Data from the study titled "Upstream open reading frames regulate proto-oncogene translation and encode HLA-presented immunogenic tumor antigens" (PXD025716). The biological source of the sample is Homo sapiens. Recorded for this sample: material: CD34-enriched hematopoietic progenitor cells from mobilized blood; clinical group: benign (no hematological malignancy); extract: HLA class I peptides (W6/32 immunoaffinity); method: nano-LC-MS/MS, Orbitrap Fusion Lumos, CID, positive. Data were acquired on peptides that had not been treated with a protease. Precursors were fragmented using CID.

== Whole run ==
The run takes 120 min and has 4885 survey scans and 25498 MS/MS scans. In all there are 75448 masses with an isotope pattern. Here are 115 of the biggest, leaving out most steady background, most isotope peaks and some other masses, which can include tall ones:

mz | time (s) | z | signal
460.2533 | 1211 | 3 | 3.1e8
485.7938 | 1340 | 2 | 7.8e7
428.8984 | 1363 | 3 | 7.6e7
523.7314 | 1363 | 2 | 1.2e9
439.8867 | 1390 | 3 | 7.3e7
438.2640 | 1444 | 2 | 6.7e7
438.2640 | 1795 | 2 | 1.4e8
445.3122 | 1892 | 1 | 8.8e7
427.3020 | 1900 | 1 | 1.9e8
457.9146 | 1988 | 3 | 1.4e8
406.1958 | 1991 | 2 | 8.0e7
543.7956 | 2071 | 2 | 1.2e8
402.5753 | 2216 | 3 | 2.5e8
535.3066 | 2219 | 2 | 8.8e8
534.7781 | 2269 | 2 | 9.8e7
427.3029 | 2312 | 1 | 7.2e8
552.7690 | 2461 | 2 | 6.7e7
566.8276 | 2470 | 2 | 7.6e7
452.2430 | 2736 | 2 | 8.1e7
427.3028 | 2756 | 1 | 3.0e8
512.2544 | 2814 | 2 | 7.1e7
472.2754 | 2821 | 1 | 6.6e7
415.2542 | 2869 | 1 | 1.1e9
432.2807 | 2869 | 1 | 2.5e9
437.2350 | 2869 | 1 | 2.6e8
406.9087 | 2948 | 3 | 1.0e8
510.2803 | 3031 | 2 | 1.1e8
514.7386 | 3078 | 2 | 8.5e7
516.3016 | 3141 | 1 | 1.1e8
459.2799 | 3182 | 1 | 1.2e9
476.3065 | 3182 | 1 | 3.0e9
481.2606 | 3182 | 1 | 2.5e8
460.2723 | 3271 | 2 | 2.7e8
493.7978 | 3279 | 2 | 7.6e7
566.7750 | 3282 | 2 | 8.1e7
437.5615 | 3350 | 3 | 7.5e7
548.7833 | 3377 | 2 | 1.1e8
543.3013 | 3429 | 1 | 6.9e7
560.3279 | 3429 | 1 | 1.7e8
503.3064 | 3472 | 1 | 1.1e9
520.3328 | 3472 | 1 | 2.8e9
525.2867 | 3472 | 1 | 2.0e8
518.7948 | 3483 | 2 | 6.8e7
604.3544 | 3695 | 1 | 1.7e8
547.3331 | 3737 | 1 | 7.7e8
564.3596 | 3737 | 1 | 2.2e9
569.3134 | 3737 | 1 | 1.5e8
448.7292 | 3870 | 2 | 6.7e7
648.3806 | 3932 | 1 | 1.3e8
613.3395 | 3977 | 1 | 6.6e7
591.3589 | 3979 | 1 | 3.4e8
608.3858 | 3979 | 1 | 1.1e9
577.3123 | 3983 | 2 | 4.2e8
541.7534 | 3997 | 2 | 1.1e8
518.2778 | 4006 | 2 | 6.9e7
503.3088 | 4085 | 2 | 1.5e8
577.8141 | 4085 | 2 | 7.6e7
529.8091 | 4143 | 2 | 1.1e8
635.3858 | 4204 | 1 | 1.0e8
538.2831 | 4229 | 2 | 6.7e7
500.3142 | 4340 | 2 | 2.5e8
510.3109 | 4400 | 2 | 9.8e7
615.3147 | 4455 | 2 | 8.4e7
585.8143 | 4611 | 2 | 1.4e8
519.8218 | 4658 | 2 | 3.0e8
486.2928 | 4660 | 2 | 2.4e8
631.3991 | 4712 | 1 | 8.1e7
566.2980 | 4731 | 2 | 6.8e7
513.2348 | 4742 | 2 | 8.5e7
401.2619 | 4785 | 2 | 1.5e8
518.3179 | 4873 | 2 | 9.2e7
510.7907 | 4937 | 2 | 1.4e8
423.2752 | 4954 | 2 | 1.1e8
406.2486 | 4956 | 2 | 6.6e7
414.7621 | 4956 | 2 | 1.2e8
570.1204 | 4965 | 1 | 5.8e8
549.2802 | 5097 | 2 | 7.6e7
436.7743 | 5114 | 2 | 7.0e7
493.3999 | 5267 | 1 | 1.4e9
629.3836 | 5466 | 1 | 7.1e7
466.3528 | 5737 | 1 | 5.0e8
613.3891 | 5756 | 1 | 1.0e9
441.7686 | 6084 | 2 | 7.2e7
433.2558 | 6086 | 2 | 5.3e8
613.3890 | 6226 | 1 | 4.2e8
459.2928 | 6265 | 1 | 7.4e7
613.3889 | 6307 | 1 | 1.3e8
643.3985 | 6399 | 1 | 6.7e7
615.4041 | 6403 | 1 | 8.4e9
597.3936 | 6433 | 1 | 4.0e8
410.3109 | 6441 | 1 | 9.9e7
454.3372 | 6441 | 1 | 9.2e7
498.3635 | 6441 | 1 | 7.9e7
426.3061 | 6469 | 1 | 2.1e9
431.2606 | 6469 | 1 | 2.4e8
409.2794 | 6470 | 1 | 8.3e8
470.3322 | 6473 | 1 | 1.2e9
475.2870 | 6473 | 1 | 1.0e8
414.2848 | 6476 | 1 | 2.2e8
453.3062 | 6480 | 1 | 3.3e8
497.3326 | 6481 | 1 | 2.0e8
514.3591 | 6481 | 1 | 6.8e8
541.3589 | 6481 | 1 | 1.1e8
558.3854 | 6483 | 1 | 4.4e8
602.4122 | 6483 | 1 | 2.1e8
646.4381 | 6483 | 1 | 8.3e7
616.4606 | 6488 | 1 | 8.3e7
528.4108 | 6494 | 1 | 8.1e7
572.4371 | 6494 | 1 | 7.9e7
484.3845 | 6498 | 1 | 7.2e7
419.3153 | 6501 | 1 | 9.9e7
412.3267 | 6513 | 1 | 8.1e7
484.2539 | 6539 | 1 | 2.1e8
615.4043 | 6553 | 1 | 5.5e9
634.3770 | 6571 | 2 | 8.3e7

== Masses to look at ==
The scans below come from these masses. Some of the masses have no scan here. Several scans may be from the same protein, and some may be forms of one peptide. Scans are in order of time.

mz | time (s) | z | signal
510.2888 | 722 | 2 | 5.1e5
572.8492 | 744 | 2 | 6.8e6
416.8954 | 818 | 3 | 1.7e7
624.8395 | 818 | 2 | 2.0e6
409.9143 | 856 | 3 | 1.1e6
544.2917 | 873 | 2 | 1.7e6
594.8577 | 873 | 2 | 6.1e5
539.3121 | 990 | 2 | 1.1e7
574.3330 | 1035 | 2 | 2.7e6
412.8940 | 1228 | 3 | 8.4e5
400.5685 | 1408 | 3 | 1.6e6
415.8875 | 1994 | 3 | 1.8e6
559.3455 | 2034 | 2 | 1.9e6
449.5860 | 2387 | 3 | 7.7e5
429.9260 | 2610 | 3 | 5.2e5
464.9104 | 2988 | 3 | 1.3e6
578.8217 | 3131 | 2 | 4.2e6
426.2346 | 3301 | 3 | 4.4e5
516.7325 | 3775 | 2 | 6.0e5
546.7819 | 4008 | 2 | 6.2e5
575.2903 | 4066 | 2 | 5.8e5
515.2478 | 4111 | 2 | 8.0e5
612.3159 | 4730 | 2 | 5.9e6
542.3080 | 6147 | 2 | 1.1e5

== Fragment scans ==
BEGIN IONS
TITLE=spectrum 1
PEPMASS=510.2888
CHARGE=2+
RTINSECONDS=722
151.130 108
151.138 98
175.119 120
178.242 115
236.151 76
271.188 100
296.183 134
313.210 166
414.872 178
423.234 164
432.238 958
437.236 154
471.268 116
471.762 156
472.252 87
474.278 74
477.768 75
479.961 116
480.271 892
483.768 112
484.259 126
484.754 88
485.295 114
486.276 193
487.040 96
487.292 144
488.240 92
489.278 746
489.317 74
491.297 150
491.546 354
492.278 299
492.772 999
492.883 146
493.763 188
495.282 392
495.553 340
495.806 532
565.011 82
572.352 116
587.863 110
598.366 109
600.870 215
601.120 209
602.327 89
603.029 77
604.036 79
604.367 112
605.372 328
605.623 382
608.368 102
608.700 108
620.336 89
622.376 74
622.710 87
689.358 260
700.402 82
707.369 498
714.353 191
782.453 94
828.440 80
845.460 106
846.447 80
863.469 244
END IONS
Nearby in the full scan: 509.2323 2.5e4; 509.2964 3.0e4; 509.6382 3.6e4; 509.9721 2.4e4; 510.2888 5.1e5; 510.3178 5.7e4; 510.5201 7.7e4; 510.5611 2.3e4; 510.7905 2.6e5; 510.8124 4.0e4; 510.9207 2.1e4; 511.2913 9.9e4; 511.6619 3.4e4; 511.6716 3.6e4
Leading candidate: RRSSASISR (fairly confident)
Protein: SH2 domain-containing protein 3C (SH2D3C, Q8N5H7)
Marked peaks: 175.119 y1; 620.336 y6; 707.369 y7; 863.469 y8; 432.238 y8^2; 313.210 b2; 845.460 b8; 423.234 b8^2; 602.327 y6-H2O; 689.358 y7-H2O; 846.447 y8-NH3; 296.183 b2-NH3; 828.440 b8-NH3

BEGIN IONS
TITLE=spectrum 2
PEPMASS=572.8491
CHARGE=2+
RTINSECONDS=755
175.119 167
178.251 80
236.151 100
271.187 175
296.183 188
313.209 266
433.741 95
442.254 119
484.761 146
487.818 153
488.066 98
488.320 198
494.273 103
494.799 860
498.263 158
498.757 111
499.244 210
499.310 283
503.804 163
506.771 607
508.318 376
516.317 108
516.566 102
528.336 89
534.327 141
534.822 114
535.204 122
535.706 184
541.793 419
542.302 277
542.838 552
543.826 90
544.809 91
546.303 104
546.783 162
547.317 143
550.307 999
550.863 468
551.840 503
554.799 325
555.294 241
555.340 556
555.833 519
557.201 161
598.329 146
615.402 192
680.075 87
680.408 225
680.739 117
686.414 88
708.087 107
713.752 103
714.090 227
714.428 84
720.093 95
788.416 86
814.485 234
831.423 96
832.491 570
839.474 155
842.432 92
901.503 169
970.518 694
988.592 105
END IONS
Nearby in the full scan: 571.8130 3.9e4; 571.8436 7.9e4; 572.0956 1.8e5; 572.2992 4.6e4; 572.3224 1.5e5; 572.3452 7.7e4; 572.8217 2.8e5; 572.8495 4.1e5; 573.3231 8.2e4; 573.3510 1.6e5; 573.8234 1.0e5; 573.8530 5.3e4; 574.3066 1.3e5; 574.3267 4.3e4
Leading candidate: RRSKEITVR (confident)
Protein: Probable ATP-dependent RNA helicase DDX5 (DDX5, P17844)
Marked peaks: 175.119 y1; 488.320 y4; 832.491 y7; 988.592 y8; 494.799 y8^2; 313.209 b2; 528.336 b4; 236.151 y4-NH3^2; 814.485 y7-H2O; 296.183 b2-NH3

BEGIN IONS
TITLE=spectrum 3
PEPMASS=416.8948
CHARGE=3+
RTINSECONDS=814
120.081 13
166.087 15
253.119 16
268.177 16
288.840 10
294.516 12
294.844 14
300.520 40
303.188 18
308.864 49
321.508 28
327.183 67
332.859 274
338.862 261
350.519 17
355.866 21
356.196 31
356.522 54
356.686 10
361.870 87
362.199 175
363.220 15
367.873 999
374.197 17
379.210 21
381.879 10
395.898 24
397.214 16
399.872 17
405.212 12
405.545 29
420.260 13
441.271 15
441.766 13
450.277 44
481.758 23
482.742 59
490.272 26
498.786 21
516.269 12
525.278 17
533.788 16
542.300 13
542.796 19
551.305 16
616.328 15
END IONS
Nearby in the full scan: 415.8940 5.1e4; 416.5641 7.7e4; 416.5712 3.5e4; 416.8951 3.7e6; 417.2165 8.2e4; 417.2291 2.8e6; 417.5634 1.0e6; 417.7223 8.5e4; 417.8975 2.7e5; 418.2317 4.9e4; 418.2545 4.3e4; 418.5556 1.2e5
Leading candidate: KRHFRRDSF (fairly confident)
Protein: Matrin-3 (MATR3, P43243)
Marked peaks: 166.087 y1; 253.119 y2; 482.742 y7^2; 374.197 y8^3; 363.220 b5^2; 441.271 b6^2; 498.786 b7^2; 542.300 b8^2; 405.212 y6-H2O^2; 268.177 b2-NH3; 490.272 b7-NH3^2; 533.788 b8-NH3^2; 120.081 immonium F

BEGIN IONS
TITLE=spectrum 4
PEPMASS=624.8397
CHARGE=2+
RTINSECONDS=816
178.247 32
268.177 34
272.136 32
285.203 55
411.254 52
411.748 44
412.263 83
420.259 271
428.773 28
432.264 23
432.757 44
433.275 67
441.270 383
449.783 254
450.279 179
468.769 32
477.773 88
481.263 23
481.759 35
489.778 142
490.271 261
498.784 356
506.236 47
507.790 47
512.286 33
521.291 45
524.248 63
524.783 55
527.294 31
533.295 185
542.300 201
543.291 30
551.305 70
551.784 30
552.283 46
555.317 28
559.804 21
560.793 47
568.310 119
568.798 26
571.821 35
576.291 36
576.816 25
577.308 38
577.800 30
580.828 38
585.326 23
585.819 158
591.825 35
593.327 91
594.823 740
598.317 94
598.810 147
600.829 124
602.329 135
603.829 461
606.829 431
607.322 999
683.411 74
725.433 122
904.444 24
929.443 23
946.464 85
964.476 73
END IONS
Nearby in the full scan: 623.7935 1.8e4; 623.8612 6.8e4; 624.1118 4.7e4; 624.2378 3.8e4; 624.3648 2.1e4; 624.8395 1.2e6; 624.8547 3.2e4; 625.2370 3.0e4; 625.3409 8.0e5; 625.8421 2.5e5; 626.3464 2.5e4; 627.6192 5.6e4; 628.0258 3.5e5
Same neutral mass as scan 3, in a different charge state and at about the same time. Shared peaks include scan 3's b6^2, b7^2 and b8^2.
Leading candidate: KRHFRRDSF (confident)
Protein: Matrin-3 (MATR3, P43243)
Marked peaks: 524.248 y4; 964.476 y7; 560.793 y8^2; 285.203 b2; 725.433 b5; 441.270 b6^2; 498.784 b7^2; 542.300 b8^2; 506.236 y4-H2O; 946.464 y7-H2O; 551.784 y8-H2O^2; 552.283 y8-NH3^2; 268.177 b2-NH3; 432.264 b6-H2O^2; 432.757 b6-NH3^2; 489.778 b7-H2O^2; 490.271 b7-NH3^2; 533.295 b8-H2O^2

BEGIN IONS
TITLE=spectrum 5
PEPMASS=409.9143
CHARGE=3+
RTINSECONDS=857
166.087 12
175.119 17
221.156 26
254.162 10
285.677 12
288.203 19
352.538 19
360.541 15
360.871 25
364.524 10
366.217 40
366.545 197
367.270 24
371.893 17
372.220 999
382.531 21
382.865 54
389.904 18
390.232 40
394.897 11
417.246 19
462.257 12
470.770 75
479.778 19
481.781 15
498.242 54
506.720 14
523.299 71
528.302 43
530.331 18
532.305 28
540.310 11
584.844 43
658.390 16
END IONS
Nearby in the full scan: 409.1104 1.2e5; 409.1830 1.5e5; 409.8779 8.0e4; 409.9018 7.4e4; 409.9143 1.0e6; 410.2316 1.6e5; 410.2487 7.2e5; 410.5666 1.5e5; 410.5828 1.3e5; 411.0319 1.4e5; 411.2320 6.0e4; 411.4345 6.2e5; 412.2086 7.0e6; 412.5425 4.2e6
Leading candidate: RRKEQLERL (fairly confident)
Protein: DNA methyltransferase 1-associated protein 1 (DMAP1, Q9NPF5)
Marked peaks: 288.203 y2; 417.246 y3; 530.331 y4; 658.390 y5; 221.156 b3^2; 285.677 b4^2; 470.770 b7^2; 462.257 b7-NH3^2; 540.310 b8-NH3^2

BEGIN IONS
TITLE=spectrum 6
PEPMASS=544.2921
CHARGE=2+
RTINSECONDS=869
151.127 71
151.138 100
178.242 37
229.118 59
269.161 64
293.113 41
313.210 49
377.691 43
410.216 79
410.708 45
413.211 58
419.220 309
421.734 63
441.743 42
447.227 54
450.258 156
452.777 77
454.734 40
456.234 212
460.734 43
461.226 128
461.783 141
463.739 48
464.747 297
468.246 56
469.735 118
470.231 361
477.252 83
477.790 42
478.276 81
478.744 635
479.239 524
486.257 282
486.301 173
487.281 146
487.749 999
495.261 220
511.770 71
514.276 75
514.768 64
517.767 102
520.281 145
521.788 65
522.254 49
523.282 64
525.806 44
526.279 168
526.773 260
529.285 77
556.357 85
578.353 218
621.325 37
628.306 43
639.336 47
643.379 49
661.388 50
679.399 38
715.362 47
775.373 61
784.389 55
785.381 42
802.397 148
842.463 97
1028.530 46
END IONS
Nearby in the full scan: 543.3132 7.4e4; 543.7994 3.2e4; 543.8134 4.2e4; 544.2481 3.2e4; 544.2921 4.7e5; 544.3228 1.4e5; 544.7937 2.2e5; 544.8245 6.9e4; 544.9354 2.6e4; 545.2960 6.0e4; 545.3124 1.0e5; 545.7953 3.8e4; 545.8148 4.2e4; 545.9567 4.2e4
Leading candidate: RRFSQGSHL (confident)
Protein: DNA-binding protein REPIN1 (REPIN1, Q9BWE0)
Marked peaks: 269.161 y2; 413.211 y4; 628.306 y6; 775.373 y7; 313.210 b2; 410.216 b7^2; 478.744 b8^2; 715.362 b6-NH3; 802.397 b7-NH3; 469.735 b8-H2O^2; 470.231 b8-NH3^2

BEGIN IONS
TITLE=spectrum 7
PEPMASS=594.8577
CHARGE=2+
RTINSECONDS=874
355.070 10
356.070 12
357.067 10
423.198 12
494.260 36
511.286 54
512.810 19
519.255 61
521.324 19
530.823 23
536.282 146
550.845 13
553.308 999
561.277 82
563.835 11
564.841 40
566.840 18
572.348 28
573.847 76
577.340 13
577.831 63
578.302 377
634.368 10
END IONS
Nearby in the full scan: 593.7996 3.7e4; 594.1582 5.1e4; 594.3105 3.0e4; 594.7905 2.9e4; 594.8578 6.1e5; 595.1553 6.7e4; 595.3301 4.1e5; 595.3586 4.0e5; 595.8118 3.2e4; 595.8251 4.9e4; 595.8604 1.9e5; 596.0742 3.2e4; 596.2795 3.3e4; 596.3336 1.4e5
Leading candidate: KRNRRQLAF (tentative)
Protein: Serine/threonine-protein kinase 38 (STK38, Q15208), if the peptide is right
Marked peaks: 634.368 y5

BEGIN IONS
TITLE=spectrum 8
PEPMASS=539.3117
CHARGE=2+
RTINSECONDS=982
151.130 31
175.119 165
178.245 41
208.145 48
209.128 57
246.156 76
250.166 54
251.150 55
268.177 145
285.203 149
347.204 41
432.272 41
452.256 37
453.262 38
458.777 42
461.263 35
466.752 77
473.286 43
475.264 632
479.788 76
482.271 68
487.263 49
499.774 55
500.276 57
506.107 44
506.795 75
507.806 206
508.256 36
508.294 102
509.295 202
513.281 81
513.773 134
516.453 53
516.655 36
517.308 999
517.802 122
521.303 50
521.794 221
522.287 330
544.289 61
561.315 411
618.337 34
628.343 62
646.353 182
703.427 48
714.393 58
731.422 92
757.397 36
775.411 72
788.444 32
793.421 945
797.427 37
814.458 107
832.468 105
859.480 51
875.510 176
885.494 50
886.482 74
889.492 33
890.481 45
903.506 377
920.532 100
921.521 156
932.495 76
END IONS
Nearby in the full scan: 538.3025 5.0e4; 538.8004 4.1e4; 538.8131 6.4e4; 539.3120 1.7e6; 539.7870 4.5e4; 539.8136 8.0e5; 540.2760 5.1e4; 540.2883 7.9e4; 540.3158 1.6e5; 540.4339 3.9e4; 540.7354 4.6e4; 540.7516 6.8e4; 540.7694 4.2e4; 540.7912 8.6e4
Leading candidate: KRFEGLTAR (confident)
Protein: Serine/threonine-protein kinase 38 (STK38, Q15208)
Marked peaks: 175.119 y1; 246.156 y2; 347.204 y3; 517.308 y5; 646.353 y6; 793.421 y7; 475.264 y8^2; 285.203 b2; 432.272 b3; 561.315 b4; 618.337 b5; 731.422 b6; 832.468 b7; 903.506 b8; 452.256 b8^2; 628.343 y6-H2O; 775.411 y7-H2O; 932.495 y8-NH3; 466.752 y8-NH3^2; 268.177 b2-NH3; 544.289 b4-NH3; 714.393 b6-NH3; 814.458 b7-H2O; 885.494 b8-H2O; 886.482 b8-NH3; 703.427 a6; 875.510 a8

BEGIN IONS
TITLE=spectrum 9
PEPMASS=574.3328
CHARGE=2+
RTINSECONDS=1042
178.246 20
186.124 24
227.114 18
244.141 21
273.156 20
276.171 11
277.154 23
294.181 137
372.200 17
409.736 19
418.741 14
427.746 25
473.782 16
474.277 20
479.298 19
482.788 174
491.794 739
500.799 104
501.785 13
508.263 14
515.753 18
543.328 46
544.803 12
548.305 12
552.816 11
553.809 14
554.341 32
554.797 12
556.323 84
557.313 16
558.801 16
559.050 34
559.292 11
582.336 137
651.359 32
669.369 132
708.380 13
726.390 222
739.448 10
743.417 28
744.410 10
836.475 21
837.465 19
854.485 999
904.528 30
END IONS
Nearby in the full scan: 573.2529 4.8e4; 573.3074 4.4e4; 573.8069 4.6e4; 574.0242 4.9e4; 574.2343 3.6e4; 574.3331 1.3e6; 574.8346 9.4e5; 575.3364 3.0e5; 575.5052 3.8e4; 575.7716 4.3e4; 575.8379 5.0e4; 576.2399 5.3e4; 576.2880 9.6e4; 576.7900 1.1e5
Leading candidate: SRAGPLSGKKF (confident)
Protein: Probable ATP-dependent RNA helicase DDX5 (DDX5, P17844)
Marked peaks: 294.181 y2; 479.298 y4; 904.528 y9; 244.141 b2; 372.200 b4; 582.336 b6; 669.369 b7; 726.390 b8; 854.485 b9; 427.746 b9^2; 491.794 b10^2; 276.171 y2-H2O; 277.154 y2-NH3; 227.114 b2-NH3; 651.359 b7-H2O; 708.380 b8-H2O; 836.475 b9-H2O; 837.465 b9-NH3; 418.741 b9-H2O^2; 482.788 b10-H2O^2; 554.341 a6; 186.124 internal GK; 273.156 internal SGK

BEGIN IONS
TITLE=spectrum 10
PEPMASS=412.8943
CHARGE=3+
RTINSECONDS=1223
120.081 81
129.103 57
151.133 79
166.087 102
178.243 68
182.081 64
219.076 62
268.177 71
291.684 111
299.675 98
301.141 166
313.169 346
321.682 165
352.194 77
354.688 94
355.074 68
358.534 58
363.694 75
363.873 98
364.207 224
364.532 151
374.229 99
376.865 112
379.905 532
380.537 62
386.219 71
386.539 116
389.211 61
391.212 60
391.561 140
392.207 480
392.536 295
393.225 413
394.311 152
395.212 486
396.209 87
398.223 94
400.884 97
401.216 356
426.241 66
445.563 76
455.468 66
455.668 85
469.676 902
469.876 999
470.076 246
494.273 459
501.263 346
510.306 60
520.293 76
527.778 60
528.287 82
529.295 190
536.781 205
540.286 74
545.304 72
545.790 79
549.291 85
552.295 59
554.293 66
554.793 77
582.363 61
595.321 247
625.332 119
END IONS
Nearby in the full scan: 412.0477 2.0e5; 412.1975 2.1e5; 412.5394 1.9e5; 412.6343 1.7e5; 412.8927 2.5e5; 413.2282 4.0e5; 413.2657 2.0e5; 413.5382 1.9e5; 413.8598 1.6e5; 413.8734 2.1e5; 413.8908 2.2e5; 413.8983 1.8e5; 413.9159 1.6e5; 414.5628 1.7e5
Leading candidate: KRLEDTTARF (confident)
Protein: Protein AF-10 (MLLT10, P55197)
Marked peaks: 166.087 y1; 393.225 y3; 494.273 y4; 595.321 y5; 554.793 y9^2; 321.682 b5^2; 545.790 y9-H2O^2; 268.177 b2-NH3; 510.306 b4-NH3; 625.332 b5-NH3; 313.169 b5-NH3^2; 363.694 b6-NH3^2; 120.081 immonium F

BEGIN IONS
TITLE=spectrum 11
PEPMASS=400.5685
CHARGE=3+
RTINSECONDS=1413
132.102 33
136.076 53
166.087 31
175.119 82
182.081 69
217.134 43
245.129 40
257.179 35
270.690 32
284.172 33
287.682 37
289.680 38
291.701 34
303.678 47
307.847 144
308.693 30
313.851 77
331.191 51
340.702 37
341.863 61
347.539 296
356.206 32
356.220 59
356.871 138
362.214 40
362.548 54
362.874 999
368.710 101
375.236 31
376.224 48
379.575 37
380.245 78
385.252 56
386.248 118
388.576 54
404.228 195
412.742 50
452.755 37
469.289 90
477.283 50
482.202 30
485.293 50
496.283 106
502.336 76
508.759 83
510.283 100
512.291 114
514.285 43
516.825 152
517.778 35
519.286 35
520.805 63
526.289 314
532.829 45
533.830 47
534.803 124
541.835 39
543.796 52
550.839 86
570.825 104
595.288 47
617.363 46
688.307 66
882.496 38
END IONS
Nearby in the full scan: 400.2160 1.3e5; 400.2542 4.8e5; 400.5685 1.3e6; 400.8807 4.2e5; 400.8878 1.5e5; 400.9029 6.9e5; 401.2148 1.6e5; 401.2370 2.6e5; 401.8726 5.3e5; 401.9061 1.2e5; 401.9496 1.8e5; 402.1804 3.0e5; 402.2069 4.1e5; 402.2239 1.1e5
Leading candidate: RRFRHAPFL (fairly confident)
Protein: DNA-binding protein REPIN1 (REPIN1, Q9BWE0)
Marked peaks: 132.102 y1; 376.224 y3; 308.693 b4^2; 412.742 b6^2; 534.803 b8^2; 368.710 b5-NH3^2; 404.228 b6-NH3^2; 452.755 b7-NH3^2; 526.289 b8-NH3^2

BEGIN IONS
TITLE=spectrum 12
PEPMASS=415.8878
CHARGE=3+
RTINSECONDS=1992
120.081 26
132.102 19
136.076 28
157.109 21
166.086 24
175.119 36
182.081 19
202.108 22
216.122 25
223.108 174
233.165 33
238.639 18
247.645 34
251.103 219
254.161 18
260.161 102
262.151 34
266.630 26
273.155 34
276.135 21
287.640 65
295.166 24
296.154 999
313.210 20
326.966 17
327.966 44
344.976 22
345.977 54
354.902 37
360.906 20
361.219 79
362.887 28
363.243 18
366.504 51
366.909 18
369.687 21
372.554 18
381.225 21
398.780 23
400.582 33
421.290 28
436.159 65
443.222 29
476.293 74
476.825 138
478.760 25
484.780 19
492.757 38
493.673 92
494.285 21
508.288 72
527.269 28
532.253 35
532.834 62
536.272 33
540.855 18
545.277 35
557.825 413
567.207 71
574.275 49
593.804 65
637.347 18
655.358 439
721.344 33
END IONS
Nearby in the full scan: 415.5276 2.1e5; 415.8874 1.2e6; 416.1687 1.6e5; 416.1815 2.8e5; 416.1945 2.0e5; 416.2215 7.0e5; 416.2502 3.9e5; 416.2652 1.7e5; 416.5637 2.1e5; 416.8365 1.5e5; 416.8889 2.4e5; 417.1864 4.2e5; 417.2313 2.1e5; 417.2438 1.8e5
Leading candidate: RRYDFFVSR (confident)
Protein: Protein EFR3 homolog A (EFR3A, Q14156)
Marked peaks: 175.119 y1; 262.151 y2; 361.219 y3; 508.288 y4; 655.358 y5; 545.277 y8^2; 313.210 b2; 157.109 b2^2; 238.639 b3^2; 296.154 b4^2; 369.687 b5^2; 443.222 b6^2; 492.757 b7^2; 536.272 b8^2; 637.347 y5-H2O; 574.275 b4-NH3; 287.640 b4-NH3^2; 721.344 b5-NH3; 527.269 b8-H2O^2; 120.081 immonium F; 136.076 immonium Y

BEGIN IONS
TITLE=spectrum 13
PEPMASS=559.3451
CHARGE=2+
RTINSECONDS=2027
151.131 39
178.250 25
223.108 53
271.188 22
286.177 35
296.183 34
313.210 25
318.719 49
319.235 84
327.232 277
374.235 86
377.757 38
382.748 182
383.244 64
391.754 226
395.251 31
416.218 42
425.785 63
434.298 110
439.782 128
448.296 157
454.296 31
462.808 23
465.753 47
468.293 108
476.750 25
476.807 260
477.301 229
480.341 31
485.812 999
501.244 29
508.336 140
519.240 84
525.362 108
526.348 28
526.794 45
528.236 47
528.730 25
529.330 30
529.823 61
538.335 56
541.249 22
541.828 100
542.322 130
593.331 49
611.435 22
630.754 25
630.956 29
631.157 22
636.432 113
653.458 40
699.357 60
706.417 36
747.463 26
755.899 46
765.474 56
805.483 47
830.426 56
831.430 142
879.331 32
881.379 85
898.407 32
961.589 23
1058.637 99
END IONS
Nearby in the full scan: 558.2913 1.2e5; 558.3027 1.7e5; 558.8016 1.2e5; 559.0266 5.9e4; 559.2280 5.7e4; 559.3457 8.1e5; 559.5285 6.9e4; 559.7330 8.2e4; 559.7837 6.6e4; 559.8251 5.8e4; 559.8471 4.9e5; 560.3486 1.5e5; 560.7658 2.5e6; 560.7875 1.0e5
Leading candidate: RRVLKELGF (confident)
Protein: Cyclin-L1 (CCNL1, Q9UK58) (or a close relative)
Marked peaks: 223.108 y2; 593.331 y5; 706.417 y6; 805.483 y7; 961.589 y8; 313.210 b2; 525.362 b4; 653.458 b5; 327.232 b5^2; 391.754 b6^2; 448.296 b7^2; 476.807 b8^2; 296.183 b2-NH3; 395.251 b3-NH3; 508.336 b4-NH3; 636.432 b5-NH3; 318.719 b5-NH3^2; 765.474 b6-NH3; 382.748 b6-H2O^2; 383.244 b6-NH3^2; 439.782 b7-NH3^2; 468.293 b8-NH3^2

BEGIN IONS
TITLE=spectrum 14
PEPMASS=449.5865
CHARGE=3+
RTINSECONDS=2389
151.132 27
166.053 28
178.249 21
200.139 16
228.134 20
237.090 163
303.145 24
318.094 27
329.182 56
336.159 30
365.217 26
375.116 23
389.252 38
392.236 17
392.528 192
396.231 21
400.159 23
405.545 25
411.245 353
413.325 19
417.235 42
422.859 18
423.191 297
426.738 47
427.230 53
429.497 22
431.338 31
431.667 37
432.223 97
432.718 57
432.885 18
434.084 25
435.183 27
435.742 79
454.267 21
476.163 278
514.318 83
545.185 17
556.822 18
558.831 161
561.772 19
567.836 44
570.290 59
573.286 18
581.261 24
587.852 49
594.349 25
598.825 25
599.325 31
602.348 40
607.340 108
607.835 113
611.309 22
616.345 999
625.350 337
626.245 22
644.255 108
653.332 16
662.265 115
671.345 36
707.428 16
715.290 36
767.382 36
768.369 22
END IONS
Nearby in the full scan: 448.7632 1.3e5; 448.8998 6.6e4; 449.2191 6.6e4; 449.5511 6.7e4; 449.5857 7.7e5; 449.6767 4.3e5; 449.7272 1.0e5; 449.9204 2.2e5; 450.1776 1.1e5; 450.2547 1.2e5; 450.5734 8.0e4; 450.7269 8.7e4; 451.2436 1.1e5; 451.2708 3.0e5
Leading candidate: no confident match

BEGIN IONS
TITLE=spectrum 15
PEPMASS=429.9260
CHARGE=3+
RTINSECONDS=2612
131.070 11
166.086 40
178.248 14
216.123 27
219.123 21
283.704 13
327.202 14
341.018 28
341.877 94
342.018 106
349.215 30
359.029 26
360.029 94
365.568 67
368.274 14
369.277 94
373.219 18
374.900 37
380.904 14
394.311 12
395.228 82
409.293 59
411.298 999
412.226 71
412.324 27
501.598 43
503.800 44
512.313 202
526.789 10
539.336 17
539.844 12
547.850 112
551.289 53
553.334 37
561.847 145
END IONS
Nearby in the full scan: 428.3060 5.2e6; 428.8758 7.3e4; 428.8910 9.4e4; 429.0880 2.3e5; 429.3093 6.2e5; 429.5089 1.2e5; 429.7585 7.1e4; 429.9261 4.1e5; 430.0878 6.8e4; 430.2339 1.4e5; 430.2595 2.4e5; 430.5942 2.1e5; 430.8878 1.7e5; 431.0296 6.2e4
Leading candidate: RRIRDVINVF (fairly confident)
Protein: Cyclin-L1 (CCNL1, Q9UK58) (or a close relative)
Marked peaks: 166.086 y1; 349.215 b5^2; 512.313 b8^2; 561.847 b9^2; 503.800 b8-NH3^2; 553.334 b9-NH3^2

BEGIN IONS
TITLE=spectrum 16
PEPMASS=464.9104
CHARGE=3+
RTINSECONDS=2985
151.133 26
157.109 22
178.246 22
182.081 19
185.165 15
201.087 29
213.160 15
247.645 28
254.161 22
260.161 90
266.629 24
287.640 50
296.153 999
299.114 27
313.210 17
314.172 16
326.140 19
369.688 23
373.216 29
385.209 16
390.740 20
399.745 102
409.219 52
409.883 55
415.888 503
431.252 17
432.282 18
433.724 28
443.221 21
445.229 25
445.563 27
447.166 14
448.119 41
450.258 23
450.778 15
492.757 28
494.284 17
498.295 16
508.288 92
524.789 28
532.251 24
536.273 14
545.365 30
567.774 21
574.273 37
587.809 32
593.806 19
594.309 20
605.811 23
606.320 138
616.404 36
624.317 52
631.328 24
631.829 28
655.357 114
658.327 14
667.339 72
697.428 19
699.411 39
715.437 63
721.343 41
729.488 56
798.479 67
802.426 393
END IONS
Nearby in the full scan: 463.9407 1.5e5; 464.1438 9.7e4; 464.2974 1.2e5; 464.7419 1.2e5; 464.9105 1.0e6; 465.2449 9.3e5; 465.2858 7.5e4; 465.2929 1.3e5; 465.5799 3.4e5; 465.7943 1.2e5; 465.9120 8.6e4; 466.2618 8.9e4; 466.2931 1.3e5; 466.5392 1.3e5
Compared with scan 12, the neutral mass is about 147.07 Da heavier. The peaks in common include scan 12's b2, b2^2, b4^2, b5^2, b6^2, b7^2 and b8^2. Shifted by that mass: scan 12's y2 to 409.219 (y3 here), y3 to 508.288 (y4 here), y4 to 655.357 (y5 here), y5 to 802.426 (y6 here).
Leading candidate: RRYDFFVSRF (confident)
Protein: Protein EFR3 homolog A (EFR3A, Q14156)
Marked peaks: 409.219 y3; 508.288 y4; 655.357 y5; 802.426 y6; 313.210 b2; 157.109 b2^2; 296.153 b4^2; 369.688 b5^2; 443.221 b6^2; 492.757 b7^2; 536.273 b8^2; 532.251 y8-NH3^2; 574.273 b4-NH3; 287.640 b4-NH3^2; 721.343 b5-NH3; 605.811 b9-NH3^2

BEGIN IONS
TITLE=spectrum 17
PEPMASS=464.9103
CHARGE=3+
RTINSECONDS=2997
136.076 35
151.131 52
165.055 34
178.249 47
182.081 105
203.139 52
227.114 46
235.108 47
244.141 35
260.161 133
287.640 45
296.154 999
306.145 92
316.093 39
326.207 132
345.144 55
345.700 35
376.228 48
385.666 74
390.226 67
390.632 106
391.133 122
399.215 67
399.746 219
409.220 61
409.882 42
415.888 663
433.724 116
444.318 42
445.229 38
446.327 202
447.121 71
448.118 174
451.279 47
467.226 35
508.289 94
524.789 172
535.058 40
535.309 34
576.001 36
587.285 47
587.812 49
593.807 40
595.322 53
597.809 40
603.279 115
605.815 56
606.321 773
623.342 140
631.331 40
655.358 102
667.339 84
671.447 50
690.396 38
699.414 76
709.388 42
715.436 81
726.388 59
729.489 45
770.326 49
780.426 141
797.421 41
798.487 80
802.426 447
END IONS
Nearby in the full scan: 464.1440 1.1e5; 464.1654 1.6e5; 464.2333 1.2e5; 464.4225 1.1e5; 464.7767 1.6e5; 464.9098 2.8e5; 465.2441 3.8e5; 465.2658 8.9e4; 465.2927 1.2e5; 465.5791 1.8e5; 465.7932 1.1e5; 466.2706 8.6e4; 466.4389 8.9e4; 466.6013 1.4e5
The same precursor as scan 16 and at about the same time. The peaks in common include scan 16's b4^2, y3, y4, y5 and y6.
Leading candidate: RRYDFFVSRF (fairly confident)
Protein: Protein EFR3 homolog A (EFR3A, Q14156)
Marked peaks: 409.220 y3; 508.289 y4; 655.358 y5; 802.426 y6; 296.154 b4^2; 287.640 b4-NH3^2; 605.815 b9-NH3^2; 136.076 immonium Y

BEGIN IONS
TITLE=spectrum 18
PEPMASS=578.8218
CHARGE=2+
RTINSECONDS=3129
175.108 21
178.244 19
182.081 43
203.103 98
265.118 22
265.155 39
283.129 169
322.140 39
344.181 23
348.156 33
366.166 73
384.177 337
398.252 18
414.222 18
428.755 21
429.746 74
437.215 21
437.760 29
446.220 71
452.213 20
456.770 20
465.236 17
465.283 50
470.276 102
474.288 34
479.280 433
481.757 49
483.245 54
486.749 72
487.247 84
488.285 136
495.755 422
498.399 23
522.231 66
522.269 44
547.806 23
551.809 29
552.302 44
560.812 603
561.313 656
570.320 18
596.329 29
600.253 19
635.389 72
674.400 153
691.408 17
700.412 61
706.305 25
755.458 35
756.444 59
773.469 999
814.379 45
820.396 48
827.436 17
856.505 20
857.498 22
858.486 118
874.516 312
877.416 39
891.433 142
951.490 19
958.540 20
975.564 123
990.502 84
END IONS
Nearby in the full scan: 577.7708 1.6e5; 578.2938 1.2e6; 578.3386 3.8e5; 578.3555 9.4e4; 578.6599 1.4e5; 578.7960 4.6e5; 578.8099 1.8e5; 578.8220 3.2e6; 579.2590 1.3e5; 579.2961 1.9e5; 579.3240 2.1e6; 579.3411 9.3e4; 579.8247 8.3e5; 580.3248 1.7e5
Leading candidate: QRIYLVTTY (confident)
Protein: DNA-directed primase/polymerase protein (PRIMPOL, Q96LW4)
Marked peaks: 182.081 y1; 283.129 y2; 384.177 y3; 483.245 y4; 596.329 y5; 398.252 b3; 561.313 b4; 674.400 b5; 773.469 b6; 874.516 b7; 437.760 b7^2; 975.564 b8; 488.285 b8^2; 265.118 y2-H2O; 366.166 y3-H2O; 465.236 y4-H2O; 755.458 b6-H2O; 756.444 b6-NH3; 856.505 b7-H2O; 428.755 b7-H2O^2; 958.540 b8-NH3; 479.280 b8-H2O^2; 175.108 internal TT-CO; 203.103 internal TT
Probable second peptide in the scan: SRYDGQIAVF [z=2] - 265.155 y2; 522.231 b4; 820.396 b7; 891.433 b8; 990.502 b9

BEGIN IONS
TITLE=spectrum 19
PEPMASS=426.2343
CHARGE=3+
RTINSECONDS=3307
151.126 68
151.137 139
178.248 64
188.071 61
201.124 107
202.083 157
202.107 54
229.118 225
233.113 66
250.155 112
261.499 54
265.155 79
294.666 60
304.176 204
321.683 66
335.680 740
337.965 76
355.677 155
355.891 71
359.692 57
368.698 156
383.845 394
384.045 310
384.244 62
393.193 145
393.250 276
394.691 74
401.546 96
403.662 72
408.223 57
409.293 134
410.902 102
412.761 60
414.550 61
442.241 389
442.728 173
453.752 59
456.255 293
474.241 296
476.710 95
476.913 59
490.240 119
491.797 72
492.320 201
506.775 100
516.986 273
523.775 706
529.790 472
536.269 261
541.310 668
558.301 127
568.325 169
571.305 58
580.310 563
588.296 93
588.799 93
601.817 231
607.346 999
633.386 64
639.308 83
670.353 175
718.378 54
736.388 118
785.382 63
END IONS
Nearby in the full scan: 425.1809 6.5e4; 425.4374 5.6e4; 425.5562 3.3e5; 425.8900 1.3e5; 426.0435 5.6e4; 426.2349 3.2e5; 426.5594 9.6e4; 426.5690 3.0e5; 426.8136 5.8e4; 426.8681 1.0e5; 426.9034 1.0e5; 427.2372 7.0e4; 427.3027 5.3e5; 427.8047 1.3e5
Leading candidate: RGLDVEDVKFV (confident)
Protein: Probable ATP-dependent RNA helicase DDX5 (DDX5, P17844) (or a close relative)
Marked peaks: 265.155 y2; 393.250 y3; 492.320 y4; 607.346 y5; 304.176 y5^2; 736.388 y6; 368.698 y6^2; 442.241 b4; 541.310 b5; 670.353 b6; 335.680 b6^2; 785.382 b7; 393.193 b7^2; 442.728 b8^2; 506.775 b9^2; 580.310 b10^2; 718.378 y6-H2O; 359.692 y6-H2O^2; 523.775 y9-NH3^2; 571.305 b10-H2O^2; 201.124 internal LD-CO; 229.118 internal LD

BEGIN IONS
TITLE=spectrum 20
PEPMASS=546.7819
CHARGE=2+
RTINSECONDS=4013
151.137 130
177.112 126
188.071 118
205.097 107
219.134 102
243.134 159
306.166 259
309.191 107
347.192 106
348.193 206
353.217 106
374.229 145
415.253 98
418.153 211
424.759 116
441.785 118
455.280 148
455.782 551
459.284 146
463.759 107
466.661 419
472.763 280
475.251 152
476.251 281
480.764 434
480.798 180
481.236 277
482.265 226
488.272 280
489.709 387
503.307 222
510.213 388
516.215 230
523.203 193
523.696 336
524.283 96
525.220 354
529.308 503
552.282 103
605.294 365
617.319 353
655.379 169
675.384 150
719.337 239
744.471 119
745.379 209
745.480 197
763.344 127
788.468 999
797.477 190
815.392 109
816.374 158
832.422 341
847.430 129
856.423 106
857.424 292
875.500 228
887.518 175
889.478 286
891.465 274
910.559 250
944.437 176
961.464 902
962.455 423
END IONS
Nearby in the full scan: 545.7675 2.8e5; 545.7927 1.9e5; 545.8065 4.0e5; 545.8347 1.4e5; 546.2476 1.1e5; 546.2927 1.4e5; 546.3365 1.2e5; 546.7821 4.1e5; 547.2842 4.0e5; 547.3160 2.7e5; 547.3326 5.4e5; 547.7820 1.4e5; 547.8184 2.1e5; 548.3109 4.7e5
Leading candidate: AYIQENLEL (confident)
Protein: C-1-tetrahydrofolate synthase, cytoplasmic (MTHFD1, P11586)
Marked peaks: 374.229 y3; 488.272 y4; 617.319 y5; 745.379 y6; 348.193 b3; 476.251 b4; 605.294 b5; 719.337 b6; 832.422 b7; 961.464 b8; 243.134 y2-H2O; 815.392 b7-NH3; 944.437 b8-NH3

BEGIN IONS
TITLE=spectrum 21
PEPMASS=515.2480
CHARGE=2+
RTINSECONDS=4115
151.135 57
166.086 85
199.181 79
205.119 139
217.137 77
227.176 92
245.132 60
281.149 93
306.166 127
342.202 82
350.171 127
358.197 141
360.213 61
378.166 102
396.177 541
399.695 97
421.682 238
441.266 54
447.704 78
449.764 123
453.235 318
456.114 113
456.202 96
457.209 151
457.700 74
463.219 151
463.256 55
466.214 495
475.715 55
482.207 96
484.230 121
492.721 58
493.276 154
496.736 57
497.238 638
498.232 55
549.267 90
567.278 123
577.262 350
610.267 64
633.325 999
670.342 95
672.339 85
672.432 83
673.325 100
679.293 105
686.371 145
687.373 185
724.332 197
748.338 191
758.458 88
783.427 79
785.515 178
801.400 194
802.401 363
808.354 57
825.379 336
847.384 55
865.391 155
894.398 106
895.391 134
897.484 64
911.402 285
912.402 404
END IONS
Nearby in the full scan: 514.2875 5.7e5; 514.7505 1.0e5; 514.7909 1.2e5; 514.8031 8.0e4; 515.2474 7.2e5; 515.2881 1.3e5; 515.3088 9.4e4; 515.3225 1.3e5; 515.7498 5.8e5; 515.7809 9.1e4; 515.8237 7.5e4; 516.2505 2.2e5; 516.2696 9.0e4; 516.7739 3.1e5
Leading candidate: YGIENFTSV (confident)
Protein: EF-hand domain-containing family member C2 (EFHC2, Q5JST6)
Marked peaks: 205.119 y2; 306.166 y3; 453.235 y4; 567.278 y5; 463.219 b4; 577.262 b5; 724.332 b6; 825.379 b7; 912.402 b8; 549.267 y5-H2O; 679.293 y6-NH3; 808.354 b7-NH3; 894.398 b8-H2O; 895.391 b8-NH3

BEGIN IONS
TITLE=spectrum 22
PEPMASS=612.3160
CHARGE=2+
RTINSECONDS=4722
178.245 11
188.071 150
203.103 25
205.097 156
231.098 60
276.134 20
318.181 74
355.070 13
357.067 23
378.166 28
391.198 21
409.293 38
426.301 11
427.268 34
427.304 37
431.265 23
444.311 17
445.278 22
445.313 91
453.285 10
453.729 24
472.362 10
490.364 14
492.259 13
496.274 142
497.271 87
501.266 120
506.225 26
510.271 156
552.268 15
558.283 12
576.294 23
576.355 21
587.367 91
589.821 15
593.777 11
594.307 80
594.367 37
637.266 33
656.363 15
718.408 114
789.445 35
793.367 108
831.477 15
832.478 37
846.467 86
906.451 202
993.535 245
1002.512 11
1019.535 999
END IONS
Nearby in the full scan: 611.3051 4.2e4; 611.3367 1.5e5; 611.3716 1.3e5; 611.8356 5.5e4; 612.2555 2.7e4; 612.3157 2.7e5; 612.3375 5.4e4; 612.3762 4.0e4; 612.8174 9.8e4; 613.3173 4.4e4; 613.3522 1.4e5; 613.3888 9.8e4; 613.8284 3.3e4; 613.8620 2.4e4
Leading candidate: TEFQMRLLW (confident)
Protein: SH2 domain-containing protein 3C (SH2D3C, Q8N5H7) (or a close relative)
Marked peaks: 205.097 y1; 318.181 y2; 431.265 y3; 587.367 y4; 718.408 y5; 846.467 y6; 993.535 y7; 497.271 y7^2; 231.098 b2; 378.166 b3; 506.225 b4; 637.266 b5; 793.367 b6; 906.451 b7; 453.729 b7^2; 1019.535 b8; 510.271 b8^2; 1002.512 b8-NH3; 501.266 b8-H2O^2; 203.103 a2; 276.134 internal FQ

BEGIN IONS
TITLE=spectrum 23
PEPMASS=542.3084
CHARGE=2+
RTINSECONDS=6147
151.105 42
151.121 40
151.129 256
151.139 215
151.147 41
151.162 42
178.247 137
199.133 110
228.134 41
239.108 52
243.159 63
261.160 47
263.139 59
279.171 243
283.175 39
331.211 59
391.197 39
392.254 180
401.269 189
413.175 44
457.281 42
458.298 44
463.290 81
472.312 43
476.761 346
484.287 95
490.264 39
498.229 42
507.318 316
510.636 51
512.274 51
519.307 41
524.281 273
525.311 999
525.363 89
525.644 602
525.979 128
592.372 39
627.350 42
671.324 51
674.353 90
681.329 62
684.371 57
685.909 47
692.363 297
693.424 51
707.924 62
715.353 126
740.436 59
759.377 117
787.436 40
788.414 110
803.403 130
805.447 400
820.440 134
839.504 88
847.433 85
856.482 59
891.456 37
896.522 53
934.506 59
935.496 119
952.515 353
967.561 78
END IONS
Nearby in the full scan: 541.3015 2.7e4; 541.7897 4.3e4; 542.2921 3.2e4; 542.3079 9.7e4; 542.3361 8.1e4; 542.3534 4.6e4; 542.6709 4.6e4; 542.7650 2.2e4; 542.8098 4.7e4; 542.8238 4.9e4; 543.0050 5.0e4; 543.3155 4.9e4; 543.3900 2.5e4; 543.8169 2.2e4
Leading candidate: NLYTSILFL (confident)
Protein: Succinate receptor 1 (SUCNR1, Q9BXA5)
Marked peaks: 279.171 y2; 392.254 y3; 592.372 y5; 693.424 y6; 856.482 y7; 228.134 b2; 391.197 b3; 692.363 b6; 805.447 b7; 952.515 b8; 261.160 y2-H2O; 674.353 b6-H2O; 787.436 b7-H2O; 788.414 b7-NH3; 934.506 b8-H2O; 935.496 b8-NH3

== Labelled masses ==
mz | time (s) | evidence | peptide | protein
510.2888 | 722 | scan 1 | RRSSASISR | SH2D3C
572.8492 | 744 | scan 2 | RRSKEITVR | DDX5
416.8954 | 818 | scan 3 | KRHFRRDSF | MATR3
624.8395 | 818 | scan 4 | KRHFRRDSF | MATR3
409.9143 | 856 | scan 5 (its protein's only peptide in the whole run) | RRKEQLERL | DMAP1 (rests on one peptide)
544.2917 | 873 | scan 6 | RRFSQGSHL | REPIN1
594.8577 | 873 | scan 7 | KRNRRQLAF (uncertain) | STK38, if the peptide is right
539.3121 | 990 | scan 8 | KRFEGLTAR | STK38
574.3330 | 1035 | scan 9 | SRAGPLSGKKF | DDX5
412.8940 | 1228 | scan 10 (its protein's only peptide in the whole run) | KRLEDTTARF | MLLT10 (rests on one peptide)
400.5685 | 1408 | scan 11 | RRFRHAPFL | REPIN1
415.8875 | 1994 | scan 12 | RRYDFFVSR | EFR3A
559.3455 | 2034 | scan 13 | RRVLKELGF | CCNL1 (or a close relative)
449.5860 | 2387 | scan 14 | not assigned | -
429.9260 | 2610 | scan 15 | RRIRDVINVF | CCNL1 (or a close relative)
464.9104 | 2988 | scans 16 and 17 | RRYDFFVSRF | EFR3A
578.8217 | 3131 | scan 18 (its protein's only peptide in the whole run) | QRIYLVTTY | PRIMPOL (rests on one peptide)
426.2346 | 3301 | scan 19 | RGLDVEDVKFV | DDX5 (or a close relative)
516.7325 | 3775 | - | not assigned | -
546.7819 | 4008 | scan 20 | AYIQENLEL | MTHFD1
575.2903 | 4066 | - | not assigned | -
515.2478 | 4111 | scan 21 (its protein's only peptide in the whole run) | YGIENFTSV | EFHC2 (rests on one peptide)
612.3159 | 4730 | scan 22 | TEFQMRLLW | SH2D3C (or a close relative)
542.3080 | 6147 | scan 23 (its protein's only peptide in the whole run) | NLYTSILFL | SUCNR1 (rests on one peptide)

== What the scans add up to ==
- Scans 1 and 22: 2 peptides of SH2 domain-containing protein 3C (SH2D3C, Q8N5H7). These scans cover residues 33-41 and 816-824 of its 860 residues. 1 of the peptides could also come from a close relative.
- Scans 2, 9 and 19: 3 peptides of Probable ATP-dependent RNA helicase DDX5 (DDX5, P17844). These scans cover residues 24-34, 77-85 and 403-413 of its 614 residues. 1 of the peptides could also come from a close relative.
- Scans 6 and 11: 2 peptides of DNA-binding protein REPIN1 (REPIN1, Q9BWE0). These scans cover residues 92-100 and 438-446 of its 567 residues.
- Scans 12, 16 and 17: 2 peptides of Protein EFR3 homolog A (EFR3A, Q14156). These scans cover residues 138-147 of its 821 residues.
- Scans 13 and 15: 2 peptides of Cyclin-L1 (CCNL1, Q9UK58). These scans cover residues 144-153 and 186-194 of its 526 residues. Each could also come from a close relative.